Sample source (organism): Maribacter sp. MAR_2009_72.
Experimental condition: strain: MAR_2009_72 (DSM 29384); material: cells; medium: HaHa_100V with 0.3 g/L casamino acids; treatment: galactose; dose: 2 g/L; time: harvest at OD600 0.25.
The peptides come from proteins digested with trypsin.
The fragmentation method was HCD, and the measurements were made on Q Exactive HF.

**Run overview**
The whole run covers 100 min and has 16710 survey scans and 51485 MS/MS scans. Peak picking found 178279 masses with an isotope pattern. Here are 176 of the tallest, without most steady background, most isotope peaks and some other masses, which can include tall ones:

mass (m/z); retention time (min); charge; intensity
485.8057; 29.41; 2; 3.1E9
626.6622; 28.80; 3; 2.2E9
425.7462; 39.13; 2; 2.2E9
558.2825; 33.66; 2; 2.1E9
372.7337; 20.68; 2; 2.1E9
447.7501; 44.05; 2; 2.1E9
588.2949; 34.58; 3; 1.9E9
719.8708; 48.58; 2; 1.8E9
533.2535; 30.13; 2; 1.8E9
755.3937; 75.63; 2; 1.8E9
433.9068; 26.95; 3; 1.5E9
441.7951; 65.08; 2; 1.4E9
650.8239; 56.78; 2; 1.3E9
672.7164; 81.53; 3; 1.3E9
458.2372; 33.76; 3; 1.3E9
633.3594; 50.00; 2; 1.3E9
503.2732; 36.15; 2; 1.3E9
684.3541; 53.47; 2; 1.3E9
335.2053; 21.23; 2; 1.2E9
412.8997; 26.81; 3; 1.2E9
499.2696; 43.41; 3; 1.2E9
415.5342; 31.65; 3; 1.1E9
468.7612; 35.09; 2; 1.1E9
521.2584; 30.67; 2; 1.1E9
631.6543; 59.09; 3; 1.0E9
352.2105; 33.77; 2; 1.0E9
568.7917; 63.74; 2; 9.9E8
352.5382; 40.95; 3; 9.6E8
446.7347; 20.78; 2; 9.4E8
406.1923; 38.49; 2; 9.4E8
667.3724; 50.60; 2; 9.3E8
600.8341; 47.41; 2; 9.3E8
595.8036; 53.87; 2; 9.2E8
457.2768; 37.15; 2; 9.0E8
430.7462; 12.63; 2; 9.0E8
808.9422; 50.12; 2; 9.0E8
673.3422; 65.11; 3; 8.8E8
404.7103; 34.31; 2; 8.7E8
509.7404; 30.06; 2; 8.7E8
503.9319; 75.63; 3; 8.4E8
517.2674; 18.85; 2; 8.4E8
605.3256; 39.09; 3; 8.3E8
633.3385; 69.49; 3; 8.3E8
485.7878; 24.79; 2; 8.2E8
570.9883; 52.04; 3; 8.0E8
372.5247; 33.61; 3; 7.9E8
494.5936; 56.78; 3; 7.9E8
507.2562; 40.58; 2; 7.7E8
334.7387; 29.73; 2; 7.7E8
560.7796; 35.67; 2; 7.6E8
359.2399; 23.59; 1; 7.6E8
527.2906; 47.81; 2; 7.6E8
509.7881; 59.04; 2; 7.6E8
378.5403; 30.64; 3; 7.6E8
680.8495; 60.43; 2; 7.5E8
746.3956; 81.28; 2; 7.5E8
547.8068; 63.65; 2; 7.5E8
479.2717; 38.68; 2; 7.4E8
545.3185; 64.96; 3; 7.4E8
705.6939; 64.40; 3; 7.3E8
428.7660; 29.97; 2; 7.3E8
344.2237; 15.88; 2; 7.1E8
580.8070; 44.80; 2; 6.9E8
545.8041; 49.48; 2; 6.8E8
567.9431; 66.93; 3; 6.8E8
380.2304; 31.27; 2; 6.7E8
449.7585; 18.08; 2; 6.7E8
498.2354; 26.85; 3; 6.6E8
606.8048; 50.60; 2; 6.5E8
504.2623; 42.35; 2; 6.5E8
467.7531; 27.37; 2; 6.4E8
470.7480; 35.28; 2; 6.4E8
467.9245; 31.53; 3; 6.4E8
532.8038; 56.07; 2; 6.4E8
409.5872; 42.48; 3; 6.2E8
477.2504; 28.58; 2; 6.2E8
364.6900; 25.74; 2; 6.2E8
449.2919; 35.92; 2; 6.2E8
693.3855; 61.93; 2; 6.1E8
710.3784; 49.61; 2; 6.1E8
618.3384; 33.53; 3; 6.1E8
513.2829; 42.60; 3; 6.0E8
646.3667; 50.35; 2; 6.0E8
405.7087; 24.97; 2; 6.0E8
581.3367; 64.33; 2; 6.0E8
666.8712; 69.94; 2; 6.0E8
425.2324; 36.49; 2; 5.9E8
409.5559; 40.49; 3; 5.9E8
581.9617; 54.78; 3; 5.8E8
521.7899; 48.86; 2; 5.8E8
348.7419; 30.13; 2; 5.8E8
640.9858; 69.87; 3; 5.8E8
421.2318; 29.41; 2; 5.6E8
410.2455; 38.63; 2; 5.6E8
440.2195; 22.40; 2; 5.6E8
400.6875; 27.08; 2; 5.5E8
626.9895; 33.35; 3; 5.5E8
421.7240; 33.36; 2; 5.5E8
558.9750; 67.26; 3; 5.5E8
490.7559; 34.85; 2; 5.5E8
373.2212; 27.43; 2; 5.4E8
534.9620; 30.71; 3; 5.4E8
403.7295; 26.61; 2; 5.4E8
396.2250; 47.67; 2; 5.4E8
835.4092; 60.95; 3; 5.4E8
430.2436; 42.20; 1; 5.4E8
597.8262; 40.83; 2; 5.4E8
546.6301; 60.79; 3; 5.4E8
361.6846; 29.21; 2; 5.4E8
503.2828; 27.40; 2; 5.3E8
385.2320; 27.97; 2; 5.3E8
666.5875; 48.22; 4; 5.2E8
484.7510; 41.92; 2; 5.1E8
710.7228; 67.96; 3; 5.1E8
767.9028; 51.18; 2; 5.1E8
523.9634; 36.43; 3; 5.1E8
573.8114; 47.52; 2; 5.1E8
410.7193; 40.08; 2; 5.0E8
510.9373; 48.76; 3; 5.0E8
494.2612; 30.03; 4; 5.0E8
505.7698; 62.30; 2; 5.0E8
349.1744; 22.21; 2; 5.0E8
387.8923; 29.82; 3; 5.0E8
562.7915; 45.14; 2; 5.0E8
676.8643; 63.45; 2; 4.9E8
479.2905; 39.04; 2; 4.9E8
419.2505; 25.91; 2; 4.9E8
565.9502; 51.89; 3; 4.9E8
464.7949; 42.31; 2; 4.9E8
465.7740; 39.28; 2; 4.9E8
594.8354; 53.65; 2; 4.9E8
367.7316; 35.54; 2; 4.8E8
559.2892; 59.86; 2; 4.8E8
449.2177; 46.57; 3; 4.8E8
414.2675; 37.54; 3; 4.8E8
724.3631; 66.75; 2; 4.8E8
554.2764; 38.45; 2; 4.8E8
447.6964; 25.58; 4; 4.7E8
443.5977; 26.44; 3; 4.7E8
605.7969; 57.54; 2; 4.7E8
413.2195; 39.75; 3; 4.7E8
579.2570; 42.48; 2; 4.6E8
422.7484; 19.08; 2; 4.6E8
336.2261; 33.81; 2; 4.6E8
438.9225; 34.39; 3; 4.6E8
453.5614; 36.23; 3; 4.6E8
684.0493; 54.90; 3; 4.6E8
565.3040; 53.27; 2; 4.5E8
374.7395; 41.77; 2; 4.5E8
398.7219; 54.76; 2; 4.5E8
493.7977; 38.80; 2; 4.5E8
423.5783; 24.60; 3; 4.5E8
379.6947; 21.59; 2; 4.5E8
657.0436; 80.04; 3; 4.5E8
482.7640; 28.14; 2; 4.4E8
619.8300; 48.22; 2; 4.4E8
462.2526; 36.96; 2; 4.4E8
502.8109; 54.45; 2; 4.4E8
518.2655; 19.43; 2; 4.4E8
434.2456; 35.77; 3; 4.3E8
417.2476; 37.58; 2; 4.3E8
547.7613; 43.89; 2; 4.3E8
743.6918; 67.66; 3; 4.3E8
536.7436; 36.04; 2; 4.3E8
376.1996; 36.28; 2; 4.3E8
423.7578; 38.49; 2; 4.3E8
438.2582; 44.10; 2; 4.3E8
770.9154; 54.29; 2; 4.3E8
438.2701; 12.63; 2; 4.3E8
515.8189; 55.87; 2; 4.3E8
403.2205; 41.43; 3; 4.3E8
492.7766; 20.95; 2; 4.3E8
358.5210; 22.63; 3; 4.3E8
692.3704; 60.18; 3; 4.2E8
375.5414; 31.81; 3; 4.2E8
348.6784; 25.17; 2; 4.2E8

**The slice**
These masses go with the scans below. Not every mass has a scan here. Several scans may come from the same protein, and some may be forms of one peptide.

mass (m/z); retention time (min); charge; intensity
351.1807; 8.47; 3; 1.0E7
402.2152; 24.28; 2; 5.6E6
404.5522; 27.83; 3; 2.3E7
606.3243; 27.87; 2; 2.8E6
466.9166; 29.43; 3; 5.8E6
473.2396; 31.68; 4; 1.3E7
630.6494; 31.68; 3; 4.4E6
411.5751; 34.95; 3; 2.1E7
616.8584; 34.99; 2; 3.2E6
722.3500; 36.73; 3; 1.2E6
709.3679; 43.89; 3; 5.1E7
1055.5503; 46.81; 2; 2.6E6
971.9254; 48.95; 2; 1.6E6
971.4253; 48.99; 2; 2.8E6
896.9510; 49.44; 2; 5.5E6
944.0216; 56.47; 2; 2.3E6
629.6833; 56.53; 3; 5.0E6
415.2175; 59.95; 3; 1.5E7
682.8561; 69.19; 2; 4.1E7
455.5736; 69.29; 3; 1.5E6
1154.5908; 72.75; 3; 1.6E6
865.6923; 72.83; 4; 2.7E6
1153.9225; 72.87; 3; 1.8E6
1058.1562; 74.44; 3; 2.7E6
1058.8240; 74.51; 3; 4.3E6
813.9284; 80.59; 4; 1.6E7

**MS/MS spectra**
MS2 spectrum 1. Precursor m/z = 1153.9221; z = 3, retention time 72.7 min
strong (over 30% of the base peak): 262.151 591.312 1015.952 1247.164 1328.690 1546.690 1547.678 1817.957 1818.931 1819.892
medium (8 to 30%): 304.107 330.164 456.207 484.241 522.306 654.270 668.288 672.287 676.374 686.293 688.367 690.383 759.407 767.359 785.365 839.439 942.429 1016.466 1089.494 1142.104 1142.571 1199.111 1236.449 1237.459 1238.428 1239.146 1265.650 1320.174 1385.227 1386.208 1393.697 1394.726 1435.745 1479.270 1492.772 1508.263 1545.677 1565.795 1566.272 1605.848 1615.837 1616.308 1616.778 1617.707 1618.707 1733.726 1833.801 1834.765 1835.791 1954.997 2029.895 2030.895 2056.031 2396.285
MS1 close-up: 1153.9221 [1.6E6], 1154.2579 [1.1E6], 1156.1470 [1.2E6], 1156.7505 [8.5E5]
Assignment: VETDGSTIYPLNITHPDIVQGNYQLVTLDSR selected as M+1 - 99%
Fragment matches:
| m/z | ion |
|---|---|
| 262.151 | y2 |
| 330.164 | b3 |
| 591.312 | y5 |
| 672.287 | b7-H2O |
| 676.374 | int PLNITH |
| 690.383 | y6 |
| 785.365 | b8-H2O |
| 1142.104 | y20^2 |
| 1247.164 | y22^2 |
| 1265.650 | y11 |
| 1320.174 | y23-NH3^2 |
| 1328.690 | y23^2 |
| 1385.227 | y24^2 |
| 1393.697 | y12 |
| 1435.745 | y25^2 |
| 1479.270 | y26^2 |
| 1492.772 | y13 |
| 1605.848 | y14 |
| 1615.837 | y29^2 |
| 1817.957 | y16 |
| 1954.997 | y17 |
| 2056.031 | y18 |
| 2396.285 | y21 |

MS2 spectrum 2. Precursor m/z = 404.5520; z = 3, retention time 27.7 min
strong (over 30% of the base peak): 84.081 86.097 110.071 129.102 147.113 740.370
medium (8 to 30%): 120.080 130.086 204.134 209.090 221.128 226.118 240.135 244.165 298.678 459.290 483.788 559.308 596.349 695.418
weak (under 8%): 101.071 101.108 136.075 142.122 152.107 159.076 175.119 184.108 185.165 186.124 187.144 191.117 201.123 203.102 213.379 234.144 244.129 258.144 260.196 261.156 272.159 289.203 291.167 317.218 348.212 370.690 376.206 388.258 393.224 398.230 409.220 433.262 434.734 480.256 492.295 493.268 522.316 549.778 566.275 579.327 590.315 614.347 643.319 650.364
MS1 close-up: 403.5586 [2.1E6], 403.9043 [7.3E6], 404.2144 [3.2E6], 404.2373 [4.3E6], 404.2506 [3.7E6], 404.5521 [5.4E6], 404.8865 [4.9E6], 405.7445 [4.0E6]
Assignment: LTEKPYAFSR - 99%
Fragment matches:
| m/z | ion |
|---|---|
| 84.081 | K-NH3 immonium |
| 86.097 | L/I immonium |
| 101.108 | K immonium |
| 120.080 | F immonium |
| 136.075 | Y immonium |
| 175.119 | y1 |
| 187.144 | a2 |
| 370.690 | y6^2 |
| 409.220 | y3 |
| 434.734 | y7^2 |
| 480.256 | y4 |
| 549.778 | y9^2 |
| 643.319 | y5 |
| 740.370 | y6 |

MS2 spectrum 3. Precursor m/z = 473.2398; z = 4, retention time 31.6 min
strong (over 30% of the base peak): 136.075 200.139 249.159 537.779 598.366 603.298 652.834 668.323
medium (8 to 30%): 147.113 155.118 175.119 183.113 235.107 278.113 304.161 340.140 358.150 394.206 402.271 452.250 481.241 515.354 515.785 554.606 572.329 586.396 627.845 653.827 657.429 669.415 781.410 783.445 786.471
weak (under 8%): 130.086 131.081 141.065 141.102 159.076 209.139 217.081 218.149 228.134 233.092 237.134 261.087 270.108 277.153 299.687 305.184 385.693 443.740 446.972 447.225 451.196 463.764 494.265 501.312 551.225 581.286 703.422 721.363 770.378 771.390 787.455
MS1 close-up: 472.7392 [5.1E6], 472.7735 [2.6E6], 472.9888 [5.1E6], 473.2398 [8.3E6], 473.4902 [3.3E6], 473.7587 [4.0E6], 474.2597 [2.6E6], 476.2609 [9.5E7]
Assignment: NLGYHVMSTVPTREER selected as M+1 - 99%
Fragment matches:
| m/z | ion |
|---|---|
| 136.075 | Y immonium |
| 175.119 | y1 |
| 200.139 | a2 |
| 228.134 | b2 |
| 304.161 | y2 |
| 358.150 | int GYH |
| 385.693 | y6-NH3^2 |
| 394.206 | y6^2 |
| 443.740 | y7^2 |
| 481.241 | y12^3 |
| 494.265 | y8^2 |
| 537.779 | y9^2 |
| 554.606 | y14^3 |
| 603.298 | y10^2 |
| 652.834 | y11^2 |
| 721.363 | y12^2 |
| 770.378 | y6-NH3 |

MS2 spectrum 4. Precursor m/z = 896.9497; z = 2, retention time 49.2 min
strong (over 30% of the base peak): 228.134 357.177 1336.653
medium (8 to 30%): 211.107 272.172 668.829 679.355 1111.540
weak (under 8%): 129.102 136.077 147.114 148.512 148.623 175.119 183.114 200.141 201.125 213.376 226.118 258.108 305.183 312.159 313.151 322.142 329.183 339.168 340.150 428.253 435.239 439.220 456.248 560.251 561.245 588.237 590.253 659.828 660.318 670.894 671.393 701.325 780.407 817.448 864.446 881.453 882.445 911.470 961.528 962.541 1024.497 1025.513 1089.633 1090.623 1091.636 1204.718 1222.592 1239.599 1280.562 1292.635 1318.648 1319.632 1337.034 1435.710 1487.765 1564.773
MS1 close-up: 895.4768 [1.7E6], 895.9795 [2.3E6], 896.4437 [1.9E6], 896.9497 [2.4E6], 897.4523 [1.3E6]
Assignment: no confident match

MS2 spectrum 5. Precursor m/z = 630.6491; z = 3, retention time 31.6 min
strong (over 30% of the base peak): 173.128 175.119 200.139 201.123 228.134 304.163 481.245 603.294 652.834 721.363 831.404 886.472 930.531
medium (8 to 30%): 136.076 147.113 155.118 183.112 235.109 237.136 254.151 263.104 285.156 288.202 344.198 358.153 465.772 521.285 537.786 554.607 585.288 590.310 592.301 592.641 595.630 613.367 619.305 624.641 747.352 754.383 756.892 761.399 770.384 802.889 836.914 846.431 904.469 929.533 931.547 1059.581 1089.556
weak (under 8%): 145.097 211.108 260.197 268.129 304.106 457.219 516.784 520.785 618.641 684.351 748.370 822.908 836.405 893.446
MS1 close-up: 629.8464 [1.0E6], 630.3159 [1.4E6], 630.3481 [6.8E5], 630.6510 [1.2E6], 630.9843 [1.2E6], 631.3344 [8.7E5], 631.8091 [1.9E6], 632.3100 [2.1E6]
Assignment: NLGYHVMSTVPTREER selected as M+1 - 99%
Fragment matches:
| m/z | ion |
|---|---|
| 136.076 | Y immonium |
| 173.128 | int TV-CO |
| 175.119 | y1 |
| 183.112 | int TV-H2O |
| 200.139 | a2 |
| 201.123 | int TV |
| 211.108 | b2-NH3 |
| 228.134 | b2 |
| 237.136 | int HV |
| 268.129 | b3-NH3 |
| 285.156 | b3 |
| 304.163 | y2 |
| 358.153 | int GYH |
| 457.219 | int GYHV |
| 537.786 | y9^2 |
| 554.607 | y14^3 |
| 585.288 | b5 |
| 592.301 | y15^3 |
| 592.641 | y15^3 13C |
| 603.294 | y10^2 |
| 624.641 | precursor-NH3^3 |
| 652.834 | y11^2 |
| 684.351 | b6 |
| 721.363 | y12^2 |
| 770.384 | y6-NH3 |
| 802.889 | y13^2 |
| 822.908 | y14-NH3^2 |
| 831.404 | y14^2 |
| 886.472 | y7 |

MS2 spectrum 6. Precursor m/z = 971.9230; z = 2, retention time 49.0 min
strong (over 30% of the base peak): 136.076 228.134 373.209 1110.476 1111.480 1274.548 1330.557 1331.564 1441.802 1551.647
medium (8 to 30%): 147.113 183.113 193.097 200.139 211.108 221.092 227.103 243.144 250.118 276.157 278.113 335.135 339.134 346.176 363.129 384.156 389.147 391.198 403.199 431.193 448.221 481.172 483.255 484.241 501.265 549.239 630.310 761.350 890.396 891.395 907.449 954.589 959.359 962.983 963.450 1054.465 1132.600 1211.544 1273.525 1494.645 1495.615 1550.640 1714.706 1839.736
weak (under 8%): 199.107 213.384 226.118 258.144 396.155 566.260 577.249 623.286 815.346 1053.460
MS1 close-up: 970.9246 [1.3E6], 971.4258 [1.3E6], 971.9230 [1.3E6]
Assignment: LNYGYGYGYEMEQPEK selected as M+2 - 99%
Fragment matches:
| m/z | ion |
|---|---|
| 136.076 | Y immonium |
| 147.113 | y1 |
| 193.097 | int YG-CO |
| 199.107 | int PE-CO |
| 200.139 | a2 |
| 211.108 | b2-NH3 |
| 221.092 | int YG |
| 226.118 | int QP |
| 227.103 | int PE |
| 228.134 | b2 |
| 250.118 | int NY-CO |
| 258.144 | y2-H2O |
| 276.157 | y2 |
| 278.113 | int NY |
| 335.135 | int NYG |
| 373.209 | y3 |
| 384.156 | int YGY |
| 389.147 | int MEQ |
| 391.198 | b3 |
| 431.193 | b4-NH3 |
| 448.221 | b4 |
| 481.172 | int GYEM |
| 483.255 | y4-H2O |
| 484.241 | y4-NH3 |
| 501.265 | y4 |
| 630.310 | y5 |
| 761.350 | y6 |
| 890.396 | y7 |
| 891.395 | y7 13C |
| 1053.460 | y8 |
| 1054.465 | y8 13C |
| 1110.476 | y9 |
| 1111.480 | y9 13C |
| 1273.525 | y10 |
| 1330.557 | y11 |
| 1331.564 | y11 13C |
| 1550.640 | y13 |
| 1551.647 | y13 13C |

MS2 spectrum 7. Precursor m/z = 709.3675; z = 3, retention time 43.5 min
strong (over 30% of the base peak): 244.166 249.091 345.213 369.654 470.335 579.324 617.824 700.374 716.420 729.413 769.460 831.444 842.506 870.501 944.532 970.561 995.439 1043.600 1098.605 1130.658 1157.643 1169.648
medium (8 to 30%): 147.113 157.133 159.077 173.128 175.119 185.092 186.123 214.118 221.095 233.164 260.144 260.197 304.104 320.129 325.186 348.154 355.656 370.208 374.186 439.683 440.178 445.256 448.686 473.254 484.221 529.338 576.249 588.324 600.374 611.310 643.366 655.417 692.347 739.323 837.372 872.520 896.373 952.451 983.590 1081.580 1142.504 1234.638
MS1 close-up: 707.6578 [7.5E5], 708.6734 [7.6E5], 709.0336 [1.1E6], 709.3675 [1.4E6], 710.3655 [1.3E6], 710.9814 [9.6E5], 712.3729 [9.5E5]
Assignment: SAPM[Oxidation]GHNNAVFITDANPILK - 80% / other - 20%
Fragment matches:
| m/z | ion |
|---|---|
| 147.113 | y1 |
| 159.077 | b2 |
| 260.197 | y2 |
| 439.683 | b9-H2O^2 |
| 440.178 | b9-NH3^2 |
| 448.686 | b9^2 |
| 470.335 | y4 |
| 655.417 | y6 |
| 896.373 | b9 |
| 995.439 | b10 |
| 1142.504 | b11 |

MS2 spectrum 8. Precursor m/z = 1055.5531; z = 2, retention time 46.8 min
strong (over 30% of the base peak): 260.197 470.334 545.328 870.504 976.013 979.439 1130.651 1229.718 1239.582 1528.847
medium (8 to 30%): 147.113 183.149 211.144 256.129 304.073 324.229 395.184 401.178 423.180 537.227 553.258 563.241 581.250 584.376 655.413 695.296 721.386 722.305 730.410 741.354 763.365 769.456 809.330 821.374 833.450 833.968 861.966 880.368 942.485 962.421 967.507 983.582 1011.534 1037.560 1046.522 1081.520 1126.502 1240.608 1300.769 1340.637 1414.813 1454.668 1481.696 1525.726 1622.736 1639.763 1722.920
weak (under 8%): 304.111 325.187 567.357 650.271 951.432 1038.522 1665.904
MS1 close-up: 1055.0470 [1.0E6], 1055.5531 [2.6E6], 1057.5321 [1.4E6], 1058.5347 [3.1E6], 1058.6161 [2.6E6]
Assignment: SAPMGHNNAVFITDANPILK - 90%
Fragment matches:
| m/z | ion |
|---|---|
| 147.113 | y1 |
| 256.129 | b3 |
| 260.197 | y2 |
| 324.229 | int PIL |
| 325.187 | int NPI |
| 423.180 | int PMGH |
| 470.334 | y4 |
| 537.227 | int PMGHN |
| 553.258 | a6 |
| 563.241 | b6-H2O |
| 581.250 | b6 |
| 584.376 | y5 |
| 655.413 | y6 |
| 695.296 | b7 |
| 809.330 | b8 |
| 880.368 | b9 |
| 962.421 | b10-NH3 |
| 967.507 | y18-H2O^2 |
| 979.439 | b10 |
| 1126.502 | b11 |
| 1239.582 | b12 |
| 1340.637 | b13 |
| 1622.736 | b16-H2O |

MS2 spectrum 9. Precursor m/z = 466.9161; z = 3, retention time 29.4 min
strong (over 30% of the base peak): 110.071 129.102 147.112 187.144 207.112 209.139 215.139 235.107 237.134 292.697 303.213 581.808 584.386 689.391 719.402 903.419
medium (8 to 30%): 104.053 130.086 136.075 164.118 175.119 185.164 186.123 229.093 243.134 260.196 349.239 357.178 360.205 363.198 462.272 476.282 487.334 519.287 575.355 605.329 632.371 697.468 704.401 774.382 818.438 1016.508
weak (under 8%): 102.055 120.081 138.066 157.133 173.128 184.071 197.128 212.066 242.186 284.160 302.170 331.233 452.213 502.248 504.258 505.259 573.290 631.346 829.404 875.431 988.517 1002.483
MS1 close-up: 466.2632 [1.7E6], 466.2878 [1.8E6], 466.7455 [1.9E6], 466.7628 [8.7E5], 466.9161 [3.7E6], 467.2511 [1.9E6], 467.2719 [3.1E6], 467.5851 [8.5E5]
Assignment: HVPIRDYEELK - 90%
Fragment matches:
| m/z | ion |
|---|---|
| 102.055 | E immonium |
| 110.071 | H immonium |
| 129.102 | y1-H2O |
| 130.086 | y1-NH3 |
| 136.075 | Y immonium |
| 147.112 | y1 |
| 209.139 | a2 |
| 237.134 | b2 |
| 242.186 | y2-H2O |
| 260.196 | y2 |
| 573.290 | y9-NH3^2 |
| 581.808 | y9^2 |
| 631.346 | y10^2 |
| 774.382 | int PIRDYE |
Probable second peptide in the scan: LENVITSR [z=2] - y1 175.119, b2 243.134, b3 357.178, y3 363.198, y4 476.282, y6 689.391, y7 818.438

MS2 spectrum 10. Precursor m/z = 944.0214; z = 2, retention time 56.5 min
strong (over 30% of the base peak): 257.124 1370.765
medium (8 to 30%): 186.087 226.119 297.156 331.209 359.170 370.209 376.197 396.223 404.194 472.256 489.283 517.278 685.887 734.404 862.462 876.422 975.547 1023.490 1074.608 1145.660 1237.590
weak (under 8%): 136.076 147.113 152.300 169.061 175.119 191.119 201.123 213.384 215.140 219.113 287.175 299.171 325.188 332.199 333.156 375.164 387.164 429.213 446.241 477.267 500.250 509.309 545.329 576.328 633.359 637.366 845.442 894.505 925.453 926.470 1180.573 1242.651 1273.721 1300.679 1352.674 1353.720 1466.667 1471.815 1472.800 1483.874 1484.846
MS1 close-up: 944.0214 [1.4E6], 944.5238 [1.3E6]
Assignment: ANAFLPQAVIQTGVTTQK - 99%
Fragment matches:
| m/z | ion |
|---|---|
| 147.113 | y1 |
| 169.061 | b2-NH3 |
| 186.087 | b2 |
| 191.119 | int AF-CO |
| 201.123 | int VT |
| 219.113 | int AF |
| 226.119 | int PQ |
| 257.124 | b3 |
| 297.156 | int PQA |
| 299.171 | int QAV |
| 332.199 | int AFL |
| 333.156 | int NAF |
| 376.197 | a4 |
| 387.164 | b4-NH3 |
| 396.223 | int PQAV |
| 404.194 | b4 |
| 446.241 | int NAFL |
| 477.267 | y4 |
| 489.283 | a5 |
| 500.250 | b5-NH3 |
| 509.309 | int PQAVI |
| 517.278 | b5 |
| 633.359 | y6 |
| 637.366 | y12^2 |
| 685.887 | y13^2 |
| 734.404 | y7 |
| 845.442 | y8-NH3 |
| 862.462 | y8 |
| 975.547 | y9 |
| 1074.608 | y10 |
| 1145.660 | y11 |
| 1273.721 | y12 |
| 1370.765 | y13 |

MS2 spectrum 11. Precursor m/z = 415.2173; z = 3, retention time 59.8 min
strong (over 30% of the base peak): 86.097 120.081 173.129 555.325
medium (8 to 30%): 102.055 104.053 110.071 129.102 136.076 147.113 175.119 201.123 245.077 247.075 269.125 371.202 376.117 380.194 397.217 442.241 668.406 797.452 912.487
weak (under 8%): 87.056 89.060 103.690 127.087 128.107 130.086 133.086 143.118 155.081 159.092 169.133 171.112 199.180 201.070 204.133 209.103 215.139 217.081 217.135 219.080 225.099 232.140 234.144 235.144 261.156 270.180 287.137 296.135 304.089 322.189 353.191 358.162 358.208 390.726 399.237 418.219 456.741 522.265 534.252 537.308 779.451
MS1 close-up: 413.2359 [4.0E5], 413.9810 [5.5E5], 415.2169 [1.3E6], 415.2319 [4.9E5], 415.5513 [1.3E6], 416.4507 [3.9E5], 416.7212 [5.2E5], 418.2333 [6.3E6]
Assignment: SLMDEIIAHSK - 99%
Fragment matches:
| m/z | ion |
|---|---|
| 86.097 | L/I immonium |
| 102.055 | E immonium |
| 104.053 | M immonium |
| 110.071 | H immonium |
| 129.102 | y1-H2O |
| 130.086 | y1-NH3 |
| 147.113 | y1 |
| 173.129 | a2 |
| 201.123 | b2 |
| 209.103 | int AH |
| 217.081 | int DE-CO |
| 219.080 | int MD-CO |
| 225.099 | int HS |
| 234.144 | y2 |
| 245.077 | int DE |
| 247.075 | int MD |
| 296.135 | int AHS |
| 322.189 | int IAH |
| 353.191 | y3-H2O |
| 358.162 | int DEI |
| 371.202 | y3 |
| 376.117 | int MDE |
| 399.237 | y7^2 |
| 442.241 | y4 |
| 456.741 | y8^2 |
| 522.265 | y9^2 |
| 537.308 | y5-H2O |
| 555.325 | y5 |
| 668.406 | y6 |
| 779.451 | y7-H2O |
| 797.452 | y7 |
| 912.487 | y8 |

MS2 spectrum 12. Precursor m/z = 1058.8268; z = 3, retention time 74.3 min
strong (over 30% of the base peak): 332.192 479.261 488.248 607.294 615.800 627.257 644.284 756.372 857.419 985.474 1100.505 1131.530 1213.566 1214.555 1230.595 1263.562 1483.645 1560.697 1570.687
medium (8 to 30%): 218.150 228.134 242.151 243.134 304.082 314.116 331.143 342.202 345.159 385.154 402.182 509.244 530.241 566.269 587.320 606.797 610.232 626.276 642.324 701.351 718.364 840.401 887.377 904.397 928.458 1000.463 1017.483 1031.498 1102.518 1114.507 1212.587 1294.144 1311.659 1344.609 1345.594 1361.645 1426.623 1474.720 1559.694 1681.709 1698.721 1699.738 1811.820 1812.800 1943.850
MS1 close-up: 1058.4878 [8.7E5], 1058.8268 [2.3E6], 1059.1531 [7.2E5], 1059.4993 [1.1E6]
Assignment: QAMAQNPYLNVMIQSGYYDGATNYFNAK selected as M+2 - 98%
Fragment matches:
| m/z | ion |
|---|---|
| 218.150 | y2 |
| 228.134 | int LN |
| 242.151 | int IQ |
| 314.116 | b3-NH3 |
| 331.143 | b3 |
| 332.192 | y3 |
| 345.159 | int NVM |
| 385.154 | b4-NH3 |
| 402.182 | b4 |
| 479.261 | y4 |
| 488.248 | int NPYL |
| 530.241 | b5 |
| 587.320 | int PYLNV |
| 626.276 | b6-H2O |
| 627.257 | b6-NH3 |
| 642.324 | y5 |
| 644.284 | b6 |
| 718.364 | int PYLNVM |
| 756.372 | y6 |
| 840.401 | y7-NH3 |
| 857.419 | y7 |
| 887.377 | b8-NH3 |
| 904.397 | b8 |
| 928.458 | y8 |
| 985.474 | y9 |
| 1000.463 | b9-NH3 |
| 1017.483 | b9 |
| 1100.505 | y10 |
| 1114.507 | b10-NH3 |
| 1131.530 | b10 |
| 1212.587 | b11-H2O |
| 1213.566 | b11-NH3 |
| 1230.595 | b11 |
| 1263.562 | y11 |
| 1344.609 | b12-NH3 |
| 1361.645 | b12 |
| 1426.623 | y12 |
| 1474.720 | b13 |
| 1483.645 | y13 |
| 1570.687 | y14 |
| 1681.709 | y15-NH3 |
| 1698.721 | y15 |
| 1699.738 | y15 13C |
| 1811.820 | y16 |

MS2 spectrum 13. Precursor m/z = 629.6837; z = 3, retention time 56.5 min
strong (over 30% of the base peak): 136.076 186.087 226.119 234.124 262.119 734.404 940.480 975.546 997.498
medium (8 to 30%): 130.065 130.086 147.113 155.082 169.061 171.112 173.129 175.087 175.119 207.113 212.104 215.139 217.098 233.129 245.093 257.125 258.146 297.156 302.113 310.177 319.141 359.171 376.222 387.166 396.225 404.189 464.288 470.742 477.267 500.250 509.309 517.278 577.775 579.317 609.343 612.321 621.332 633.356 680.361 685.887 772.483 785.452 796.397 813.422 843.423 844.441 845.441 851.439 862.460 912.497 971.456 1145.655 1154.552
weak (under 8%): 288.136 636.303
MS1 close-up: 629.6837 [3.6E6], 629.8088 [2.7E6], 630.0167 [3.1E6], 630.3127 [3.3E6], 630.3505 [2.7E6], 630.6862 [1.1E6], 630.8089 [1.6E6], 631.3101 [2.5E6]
The same neutral mass as scan 10, in a different charge state and at about the same time. The peaks in common include that scan's y1, y4, y6, y7, y8, y9, y11 and y13^2.
Assignment: ANAFLPQAVIQTGVTTQK - 99%
Fragment matches:
| m/z | ion |
|---|---|
| 130.086 | y1-NH3 |
| 147.113 | y1 |
| 169.061 | b2-NH3 |
| 186.087 | b2 |
| 257.125 | b3 |
| 258.146 | y2-NH3 |
| 297.156 | int PQA |
| 376.222 | y3 |
| 387.166 | b4-NH3 |
| 396.225 | int PQAV |
| 404.189 | b4 |
| 477.267 | y4 |
| 500.250 | b5-NH3 |
| 509.309 | int PQAVI |
| 517.278 | b5 |
| 633.356 | y6 |
| 685.887 | y13^2 |
| 734.404 | y7 |
| 796.397 | b8-NH3 |
| 813.422 | b8 |
| 845.441 | y8-NH3 |
| 862.460 | y8 |
| 912.497 | b9 |
| 975.546 | y9 |
| 1145.655 | y11 |
Probable second peptide in the scan: NFGPYTDGFIK [z=2] - b2 262.119, b3 319.141, y4 464.288, y5 579.317, y6 680.361, y7 843.423, y8 940.480, y9 997.498

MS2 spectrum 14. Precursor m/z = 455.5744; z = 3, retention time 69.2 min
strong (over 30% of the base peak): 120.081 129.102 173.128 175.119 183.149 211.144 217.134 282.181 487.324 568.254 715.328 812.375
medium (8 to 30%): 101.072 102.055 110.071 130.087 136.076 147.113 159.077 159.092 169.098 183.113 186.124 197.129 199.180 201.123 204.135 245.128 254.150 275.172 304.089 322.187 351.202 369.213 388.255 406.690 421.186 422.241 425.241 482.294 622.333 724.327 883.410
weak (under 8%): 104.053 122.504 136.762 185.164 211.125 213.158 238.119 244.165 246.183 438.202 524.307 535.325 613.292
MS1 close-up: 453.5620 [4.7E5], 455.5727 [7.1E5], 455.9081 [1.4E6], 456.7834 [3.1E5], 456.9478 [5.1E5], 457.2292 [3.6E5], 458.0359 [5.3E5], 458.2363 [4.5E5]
Assignment: LSAPIAPFFMDR - 99%
Fragment matches:
| m/z | ion |
|---|---|
| 104.053 | M immonium |
| 120.081 | F immonium |
| 159.077 | int SA |
| 169.098 | int AP |
| 173.128 | a2 |
| 175.119 | y1 |
| 183.113 | b2-H2O |
| 183.149 | int PI-CO |
| 201.123 | b2 |
| 211.144 | int PI |
| 217.134 | int PF-CO |
| 244.165 | a3 |
| 245.128 | int PF |
| 254.150 | b3-H2O |
| 282.181 | int API |
| 351.202 | b4-H2O |
| 369.213 | b4 |
| 406.690 | y6^2 |
| 421.186 | y3 |
| 482.294 | b5 |
| 535.325 | b6-H2O |
| 568.254 | y4 |
| 715.328 | y5 |
| 812.375 | y6 |
| 883.410 | y7 |

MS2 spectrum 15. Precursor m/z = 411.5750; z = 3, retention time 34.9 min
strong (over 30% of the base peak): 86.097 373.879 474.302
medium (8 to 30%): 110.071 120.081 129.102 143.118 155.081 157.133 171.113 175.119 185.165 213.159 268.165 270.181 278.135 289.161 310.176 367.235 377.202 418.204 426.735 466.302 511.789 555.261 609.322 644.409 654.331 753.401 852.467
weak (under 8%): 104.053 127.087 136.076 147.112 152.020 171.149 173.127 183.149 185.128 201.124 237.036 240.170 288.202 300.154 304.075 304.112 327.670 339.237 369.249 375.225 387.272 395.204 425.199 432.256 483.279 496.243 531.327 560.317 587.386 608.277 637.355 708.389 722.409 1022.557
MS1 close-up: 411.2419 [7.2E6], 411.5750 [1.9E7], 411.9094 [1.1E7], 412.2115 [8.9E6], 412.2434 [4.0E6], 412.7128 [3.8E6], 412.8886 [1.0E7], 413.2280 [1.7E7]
Assignment: LPGIVVVHENR - 99%
Fragment matches:
| m/z | ion |
|---|---|
| 86.097 | L/I immonium |
| 110.071 | H immonium |
| 127.087 | int PG-CO |
| 143.118 | int GI-CO |
| 155.081 | int PG |
| 171.113 | int GI |
| 175.119 | y1 |
| 183.149 | a2 |
| 185.165 | int IV-CO |
| 213.159 | int IV |
| 240.170 | a3 |
| 268.165 | b3 |
| 270.181 | int GIV |
| 278.135 | y4^2 |
| 289.161 | y2 |
| 327.670 | y5^2 |
| 367.235 | int PGIV |
| 369.249 | int GIVV |
| 373.879 | y10^3 |
| 377.202 | y6^2 |
| 418.204 | y3 |
| 426.735 | y7^2 |
| 466.302 | int PGIVV |
| 483.279 | y8^2 |
| 511.789 | y9^2 |
| 555.261 | y4 |
| 560.317 | y10^2 |
| 654.331 | y5 |
| 753.401 | y6 |
| 852.467 | y7 |

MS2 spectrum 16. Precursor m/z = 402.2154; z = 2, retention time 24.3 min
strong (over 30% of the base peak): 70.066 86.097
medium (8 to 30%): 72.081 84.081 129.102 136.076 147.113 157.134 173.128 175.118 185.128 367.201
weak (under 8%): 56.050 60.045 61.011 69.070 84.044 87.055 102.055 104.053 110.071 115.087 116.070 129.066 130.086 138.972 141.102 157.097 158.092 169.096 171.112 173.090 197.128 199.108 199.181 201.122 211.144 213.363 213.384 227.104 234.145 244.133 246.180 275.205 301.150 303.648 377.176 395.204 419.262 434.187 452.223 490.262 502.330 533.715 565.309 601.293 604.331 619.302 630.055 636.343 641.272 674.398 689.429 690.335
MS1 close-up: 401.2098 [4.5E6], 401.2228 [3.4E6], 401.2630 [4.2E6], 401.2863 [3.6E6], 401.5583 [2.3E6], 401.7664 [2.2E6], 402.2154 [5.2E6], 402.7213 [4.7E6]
Assignment: LAELSDR - 85% / other - 15%
Fragment matches:
| m/z | ion |
|---|---|
| 60.045 | S immonium |
| 84.044 | E-H2O immonium |
| 86.097 | L/I immonium |
| 102.055 | E immonium |
| 157.134 | a2 |
| 158.092 | y1-NH3 |
| 175.118 | y1 |
| 185.128 | b2 |
| 301.150 | y5-H2O^2 |
| 377.176 | y3 |
| 490.262 | y4 |
| 601.293 | y5-H2O |
| 619.302 | y5 |
| 690.335 | y6 |

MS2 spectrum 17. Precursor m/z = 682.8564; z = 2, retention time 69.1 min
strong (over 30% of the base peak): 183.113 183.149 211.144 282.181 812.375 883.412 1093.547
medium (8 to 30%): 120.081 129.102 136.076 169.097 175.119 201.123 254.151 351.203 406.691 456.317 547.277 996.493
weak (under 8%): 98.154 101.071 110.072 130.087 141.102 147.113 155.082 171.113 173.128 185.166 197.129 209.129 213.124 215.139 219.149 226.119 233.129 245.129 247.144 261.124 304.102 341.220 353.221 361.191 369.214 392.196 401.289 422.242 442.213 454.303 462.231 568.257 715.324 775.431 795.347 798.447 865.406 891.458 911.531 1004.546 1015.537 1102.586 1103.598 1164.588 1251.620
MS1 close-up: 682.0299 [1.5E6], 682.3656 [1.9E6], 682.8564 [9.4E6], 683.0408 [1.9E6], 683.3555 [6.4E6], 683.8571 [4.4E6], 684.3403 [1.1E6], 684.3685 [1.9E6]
Same neutral mass as scan 14, at another charge and at about the same time. Recurring here: that scan's b2, b4, y1, y4, y5, y6, y6^2 and y7.
Assignment: LSAPIAPFFMDR - 99%
Fragment matches:
| m/z | ion |
|---|---|
| 120.081 | F immonium |
| 141.102 | int AP-CO |
| 169.097 | int AP |
| 173.128 | a2 |
| 175.119 | y1 |
| 183.113 | b2-H2O |
| 183.149 | int PI-CO |
| 201.123 | b2 |
| 211.144 | int PI |
| 245.129 | int PF |
| 254.151 | b3-H2O |
| 282.181 | int API |
| 341.220 | a4 |
| 351.203 | b4-H2O |
| 353.221 | int APIA |
| 369.214 | b4 |
| 392.196 | int PFF |
| 406.691 | y6^2 |
| 442.213 | y7^2 |
| 547.277 | y9^2 |
| 568.257 | y4 |
| 715.324 | y5 |
| 795.347 | y6-NH3 |
| 812.375 | y6 |
| 865.406 | y7-H2O |
| 883.412 | y7 |
| 996.493 | y8 |
| 1093.547 | y9 |
| 1164.588 | y10 |
| 1251.620 | y11 |

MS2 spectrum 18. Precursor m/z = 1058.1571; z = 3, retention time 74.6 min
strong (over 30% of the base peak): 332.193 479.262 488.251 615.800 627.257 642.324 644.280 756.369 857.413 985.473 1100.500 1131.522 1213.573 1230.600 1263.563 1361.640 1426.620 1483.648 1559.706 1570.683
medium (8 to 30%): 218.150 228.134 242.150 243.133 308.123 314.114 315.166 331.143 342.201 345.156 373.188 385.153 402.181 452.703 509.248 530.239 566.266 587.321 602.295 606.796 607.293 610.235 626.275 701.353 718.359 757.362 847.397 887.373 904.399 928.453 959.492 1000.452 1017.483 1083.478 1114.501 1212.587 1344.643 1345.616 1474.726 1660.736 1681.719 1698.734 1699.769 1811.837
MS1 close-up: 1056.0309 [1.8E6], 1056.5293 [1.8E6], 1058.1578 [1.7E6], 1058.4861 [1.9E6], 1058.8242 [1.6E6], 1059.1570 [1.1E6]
Assignment: QAMAQNPYLNVMIQSGYYDGATNYFNAK - 99%
Fragment matches:
| m/z | ion |
|---|---|
| 218.150 | y2 |
| 228.134 | int LN |
| 242.150 | int IQ |
| 308.123 | int SGY |
| 314.114 | b3-NH3 |
| 315.166 | y3-NH3 |
| 331.143 | b3 |
| 332.193 | y3 |
| 345.156 | int NVM |
| 373.188 | int MIQ |
| 385.153 | b4-NH3 |
| 402.181 | b4 |
| 479.262 | y4 |
| 488.251 | int NPYL |
| 530.239 | b5 |
| 587.321 | int PYLNV |
| 626.275 | b6-H2O |
| 627.257 | b6-NH3 |
| 642.324 | y5 |
| 644.280 | b6 |
| 718.359 | int PYLNVM |
| 756.369 | y6 |
| 857.413 | y7 |
| 887.373 | b8-NH3 |
| 904.399 | b8 |
| 928.453 | y8 |
| 985.473 | y9 |
| 1000.452 | b9-NH3 |
| 1017.483 | b9 |
| 1083.478 | y10-NH3 |
| 1100.500 | y10 |
| 1114.501 | b10-NH3 |
| 1131.522 | b10 |
| 1212.587 | b11-H2O |
| 1213.573 | b11-NH3 |
| 1230.600 | b11 |
| 1263.563 | y11 |
| 1361.640 | b12 |
| 1426.620 | y12 |
| 1474.726 | b13 |
| 1483.648 | y13 |
| 1570.683 | y14 |
| 1681.719 | y15-NH3 |
| 1698.734 | y15 |
| 1811.837 | y16 |

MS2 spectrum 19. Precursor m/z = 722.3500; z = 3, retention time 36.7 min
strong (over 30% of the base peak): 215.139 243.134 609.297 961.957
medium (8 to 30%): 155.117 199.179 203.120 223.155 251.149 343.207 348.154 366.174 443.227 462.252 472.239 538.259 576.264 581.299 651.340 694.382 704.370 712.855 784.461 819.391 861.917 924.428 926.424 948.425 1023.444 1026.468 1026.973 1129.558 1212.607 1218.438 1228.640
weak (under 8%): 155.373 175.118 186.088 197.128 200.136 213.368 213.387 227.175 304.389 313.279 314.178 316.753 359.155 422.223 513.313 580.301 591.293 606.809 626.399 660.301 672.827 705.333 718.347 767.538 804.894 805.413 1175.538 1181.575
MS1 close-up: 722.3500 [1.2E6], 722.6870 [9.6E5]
Assignment: IEAENANEIKEGTGTWSTSK - 90%
Fragment matches:
| m/z | ion |
|---|---|
| 215.139 | a2 |
| 243.134 | b2 |
| 422.223 | y4 |
| 591.293 | y11^2 |
| 804.894 | y15^2 |
| 861.917 | y16^2 |
| 924.428 | y9 |
| 926.424 | y17^2 |
| 961.957 | y18^2 |
| 1026.468 | y19^2 |
| 1026.973 | y19^2 13C |
| 1181.575 | y11 |

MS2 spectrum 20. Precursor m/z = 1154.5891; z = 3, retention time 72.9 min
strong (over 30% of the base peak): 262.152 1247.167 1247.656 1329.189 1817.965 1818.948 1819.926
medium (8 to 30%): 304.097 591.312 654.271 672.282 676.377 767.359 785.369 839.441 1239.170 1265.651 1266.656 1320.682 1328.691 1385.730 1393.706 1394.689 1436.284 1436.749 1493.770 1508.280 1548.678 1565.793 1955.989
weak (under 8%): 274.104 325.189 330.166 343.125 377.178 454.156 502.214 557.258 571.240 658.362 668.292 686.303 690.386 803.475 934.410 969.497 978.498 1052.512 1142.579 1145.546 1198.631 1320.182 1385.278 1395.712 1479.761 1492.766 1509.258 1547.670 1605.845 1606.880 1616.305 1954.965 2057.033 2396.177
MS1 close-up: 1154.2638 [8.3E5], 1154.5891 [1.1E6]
Assignment: VETDGSTIYPLNITHPDIVQ[Deamidated]GNYQLVTLDSR selected as M+2 - 75% / VETDGSTIYPLNITHPDIVQGN[Deamidated]YQLVTLDSR selected as M+2 - 5% / other - 20%
Fragment matches for the first candidate:
| m/z | ion |
|---|---|
| 262.152 | y2 |
| 274.104 | int TDG |
| 325.189 | int PLN |
| 330.166 | b3 |
| 377.178 | y3 |
| 502.214 | b5 |
| 571.240 | b6-H2O |
| 591.312 | y5 |
| 672.282 | b7-H2O |
| 676.377 | int PLNITH |
| 690.386 | y6 |
| 785.369 | b8-H2O |
| 803.475 | y7 |
| 969.497 | y17-H2O^2 |
| 978.498 | y17^2 |
| 1142.579 | y20^2 |
| 1247.656 | y22^2 |
| 1265.651 | y11 |
| 1266.656 | y11 13C |
| 1320.182 | y23-H2O^2 |
| 1320.682 | y23-NH3^2 |
| 1329.189 | y23^2 |
| 1385.730 | y24^2 |
| 1394.689 | y12 |
| 1479.761 | y26^2 |
| 1493.770 | y13 |
| 1508.280 | y27^2 |
| 1565.793 | y28^2 |
| 1616.305 | y29^2 |
| 1818.948 | y16 |
| 1955.989 | y17 |
| 2057.033 | y18 |

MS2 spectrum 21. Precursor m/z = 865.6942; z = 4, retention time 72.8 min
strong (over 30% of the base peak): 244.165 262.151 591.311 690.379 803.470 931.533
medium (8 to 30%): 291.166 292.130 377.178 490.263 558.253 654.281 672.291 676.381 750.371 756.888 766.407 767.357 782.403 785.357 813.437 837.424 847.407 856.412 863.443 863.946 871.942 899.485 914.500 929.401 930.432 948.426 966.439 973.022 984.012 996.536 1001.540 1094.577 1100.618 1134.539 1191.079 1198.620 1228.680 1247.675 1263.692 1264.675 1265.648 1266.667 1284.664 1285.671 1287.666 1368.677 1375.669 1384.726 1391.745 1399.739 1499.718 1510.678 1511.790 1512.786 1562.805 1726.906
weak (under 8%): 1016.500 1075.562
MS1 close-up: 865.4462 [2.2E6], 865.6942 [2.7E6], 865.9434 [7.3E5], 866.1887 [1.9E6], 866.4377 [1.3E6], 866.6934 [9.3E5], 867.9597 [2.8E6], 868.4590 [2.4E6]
Assignment: VETDGSTIYPLNITHPDIVQGNYQLVTLDSR selected as M+1 - 85% / other - 15%
Fragment matches:
| m/z | ion |
|---|---|
| 262.151 | y2 |
| 292.130 | int YQ |
| 377.178 | y3 |
| 490.263 | y4 |
| 591.311 | y5 |
| 672.291 | b7-H2O |
| 676.381 | int PLNITH |
| 690.379 | y6 |
| 803.470 | y7 |
| 914.500 | y8-NH3 |
| 931.533 | y8 |
| 948.426 | b9-H2O |
| 966.439 | b9 |
| 1094.577 | y9 |
| 1198.620 | y21^2 |
| 1265.648 | y11 |

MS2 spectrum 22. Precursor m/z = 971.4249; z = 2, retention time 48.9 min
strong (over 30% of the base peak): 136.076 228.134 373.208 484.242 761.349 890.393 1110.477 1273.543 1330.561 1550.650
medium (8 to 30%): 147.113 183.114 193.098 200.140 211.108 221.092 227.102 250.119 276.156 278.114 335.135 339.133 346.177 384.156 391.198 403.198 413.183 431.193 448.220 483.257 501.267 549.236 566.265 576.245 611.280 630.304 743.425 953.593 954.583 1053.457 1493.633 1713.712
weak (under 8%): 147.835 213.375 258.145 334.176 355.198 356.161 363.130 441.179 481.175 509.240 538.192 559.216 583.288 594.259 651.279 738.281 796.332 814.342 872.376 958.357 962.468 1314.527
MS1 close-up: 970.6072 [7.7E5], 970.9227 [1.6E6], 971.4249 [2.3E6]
Assignment: LNYGYGYGYEMEQPEK selected as M+1 - 98%
Fragment matches:
| m/z | ion |
|---|---|
| 136.076 | Y immonium |
| 147.113 | y1 |
| 193.098 | int YG-CO |
| 200.140 | a2 |
| 211.108 | b2-NH3 |
| 221.092 | int YG |
| 227.102 | int PE |
| 228.134 | b2 |
| 250.119 | int NY-CO |
| 258.145 | y2-H2O |
| 276.156 | y2 |
| 278.114 | int NY |
| 335.135 | int NYG |
| 355.198 | y3-H2O |
| 373.208 | y3 |
| 384.156 | int YGY |
| 391.198 | b3 |
| 431.193 | b4-NH3 |
| 441.179 | int YGYG |
| 448.220 | b4 |
| 481.175 | int GYEM |
| 483.257 | y4-H2O |
| 484.242 | y4-NH3 |
| 501.267 | y4 |
| 583.288 | a5 |
| 594.259 | b5-NH3 |
| 611.280 | b5 |
| 630.304 | y5 |
| 651.279 | b6-NH3 |
| 761.349 | y6 |
| 814.342 | b7-NH3 |
| 872.376 | y7-H2O |
| 890.393 | y7 |
| 1053.457 | y8 |
| 1110.477 | y9 |
| 1273.543 | y10 |
| 1330.561 | y11 |
| 1493.633 | y12 |
| 1550.650 | y13 |
| 1713.712 | y14 |

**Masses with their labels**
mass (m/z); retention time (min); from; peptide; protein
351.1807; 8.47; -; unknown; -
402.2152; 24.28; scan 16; LAELSDR; -
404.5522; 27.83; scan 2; LTEKPYAFSR; -
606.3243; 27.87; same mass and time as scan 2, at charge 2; LTEKPYAFSR; -
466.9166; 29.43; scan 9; HVPIRDYEELK; -
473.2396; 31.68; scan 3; NLGYHVMSTVPTREER selected as M+1; -
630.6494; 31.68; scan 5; NLGYHVMSTVPTREER selected as M+1; -
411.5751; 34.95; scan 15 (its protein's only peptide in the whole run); LPGIVVVHENR; Carboxymethylenebutenolidase (A0A1H4JAG4) (rests on one peptide)
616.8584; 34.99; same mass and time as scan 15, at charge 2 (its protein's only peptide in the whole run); LPGIVVVHENR; Carboxymethylenebutenolidase (A0A1H4JAG4) (rests on one peptide)
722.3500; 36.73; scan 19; IEAENANEIKEGTGTWSTSK; -
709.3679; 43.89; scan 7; SAPM[Oxidation]GHNNAVFITDANPILK (uncertain); -
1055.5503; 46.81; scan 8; SAPMGHNNAVFITDANPILK; -
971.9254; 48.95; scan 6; LNYGYGYGYEMEQPEK selected as M+2; -
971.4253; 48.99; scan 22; LNYGYGYGYEMEQPEK selected as M+1; -
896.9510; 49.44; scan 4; unknown; -
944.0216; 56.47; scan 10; ANAFLPQAVIQTGVTTQK; -
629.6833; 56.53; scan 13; ANAFLPQAVIQTGVTTQK; -
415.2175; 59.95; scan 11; SLMDEIIAHSK; -
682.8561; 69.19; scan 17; LSAPIAPFFMDR; -
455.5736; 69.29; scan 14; LSAPIAPFFMDR; -
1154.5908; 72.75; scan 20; VETDGSTIYPLNITHPDIVQ[Deamidated]GNYQLVTLDSR selected as M+2 (uncertain); -
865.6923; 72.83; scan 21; VETDGSTIYPLNITHPDIVQGNYQLVTLDSR selected as M+1; -
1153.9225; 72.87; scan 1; VETDGSTIYPLNITHPDIVQGNYQLVTLDSR selected as M+1; -
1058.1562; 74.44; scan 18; QAMAQNPYLNVMIQSGYYDGATNYFNAK; -
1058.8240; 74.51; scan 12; QAMAQNPYLNVMIQSGYYDGATNYFNAK selected as M+2; -
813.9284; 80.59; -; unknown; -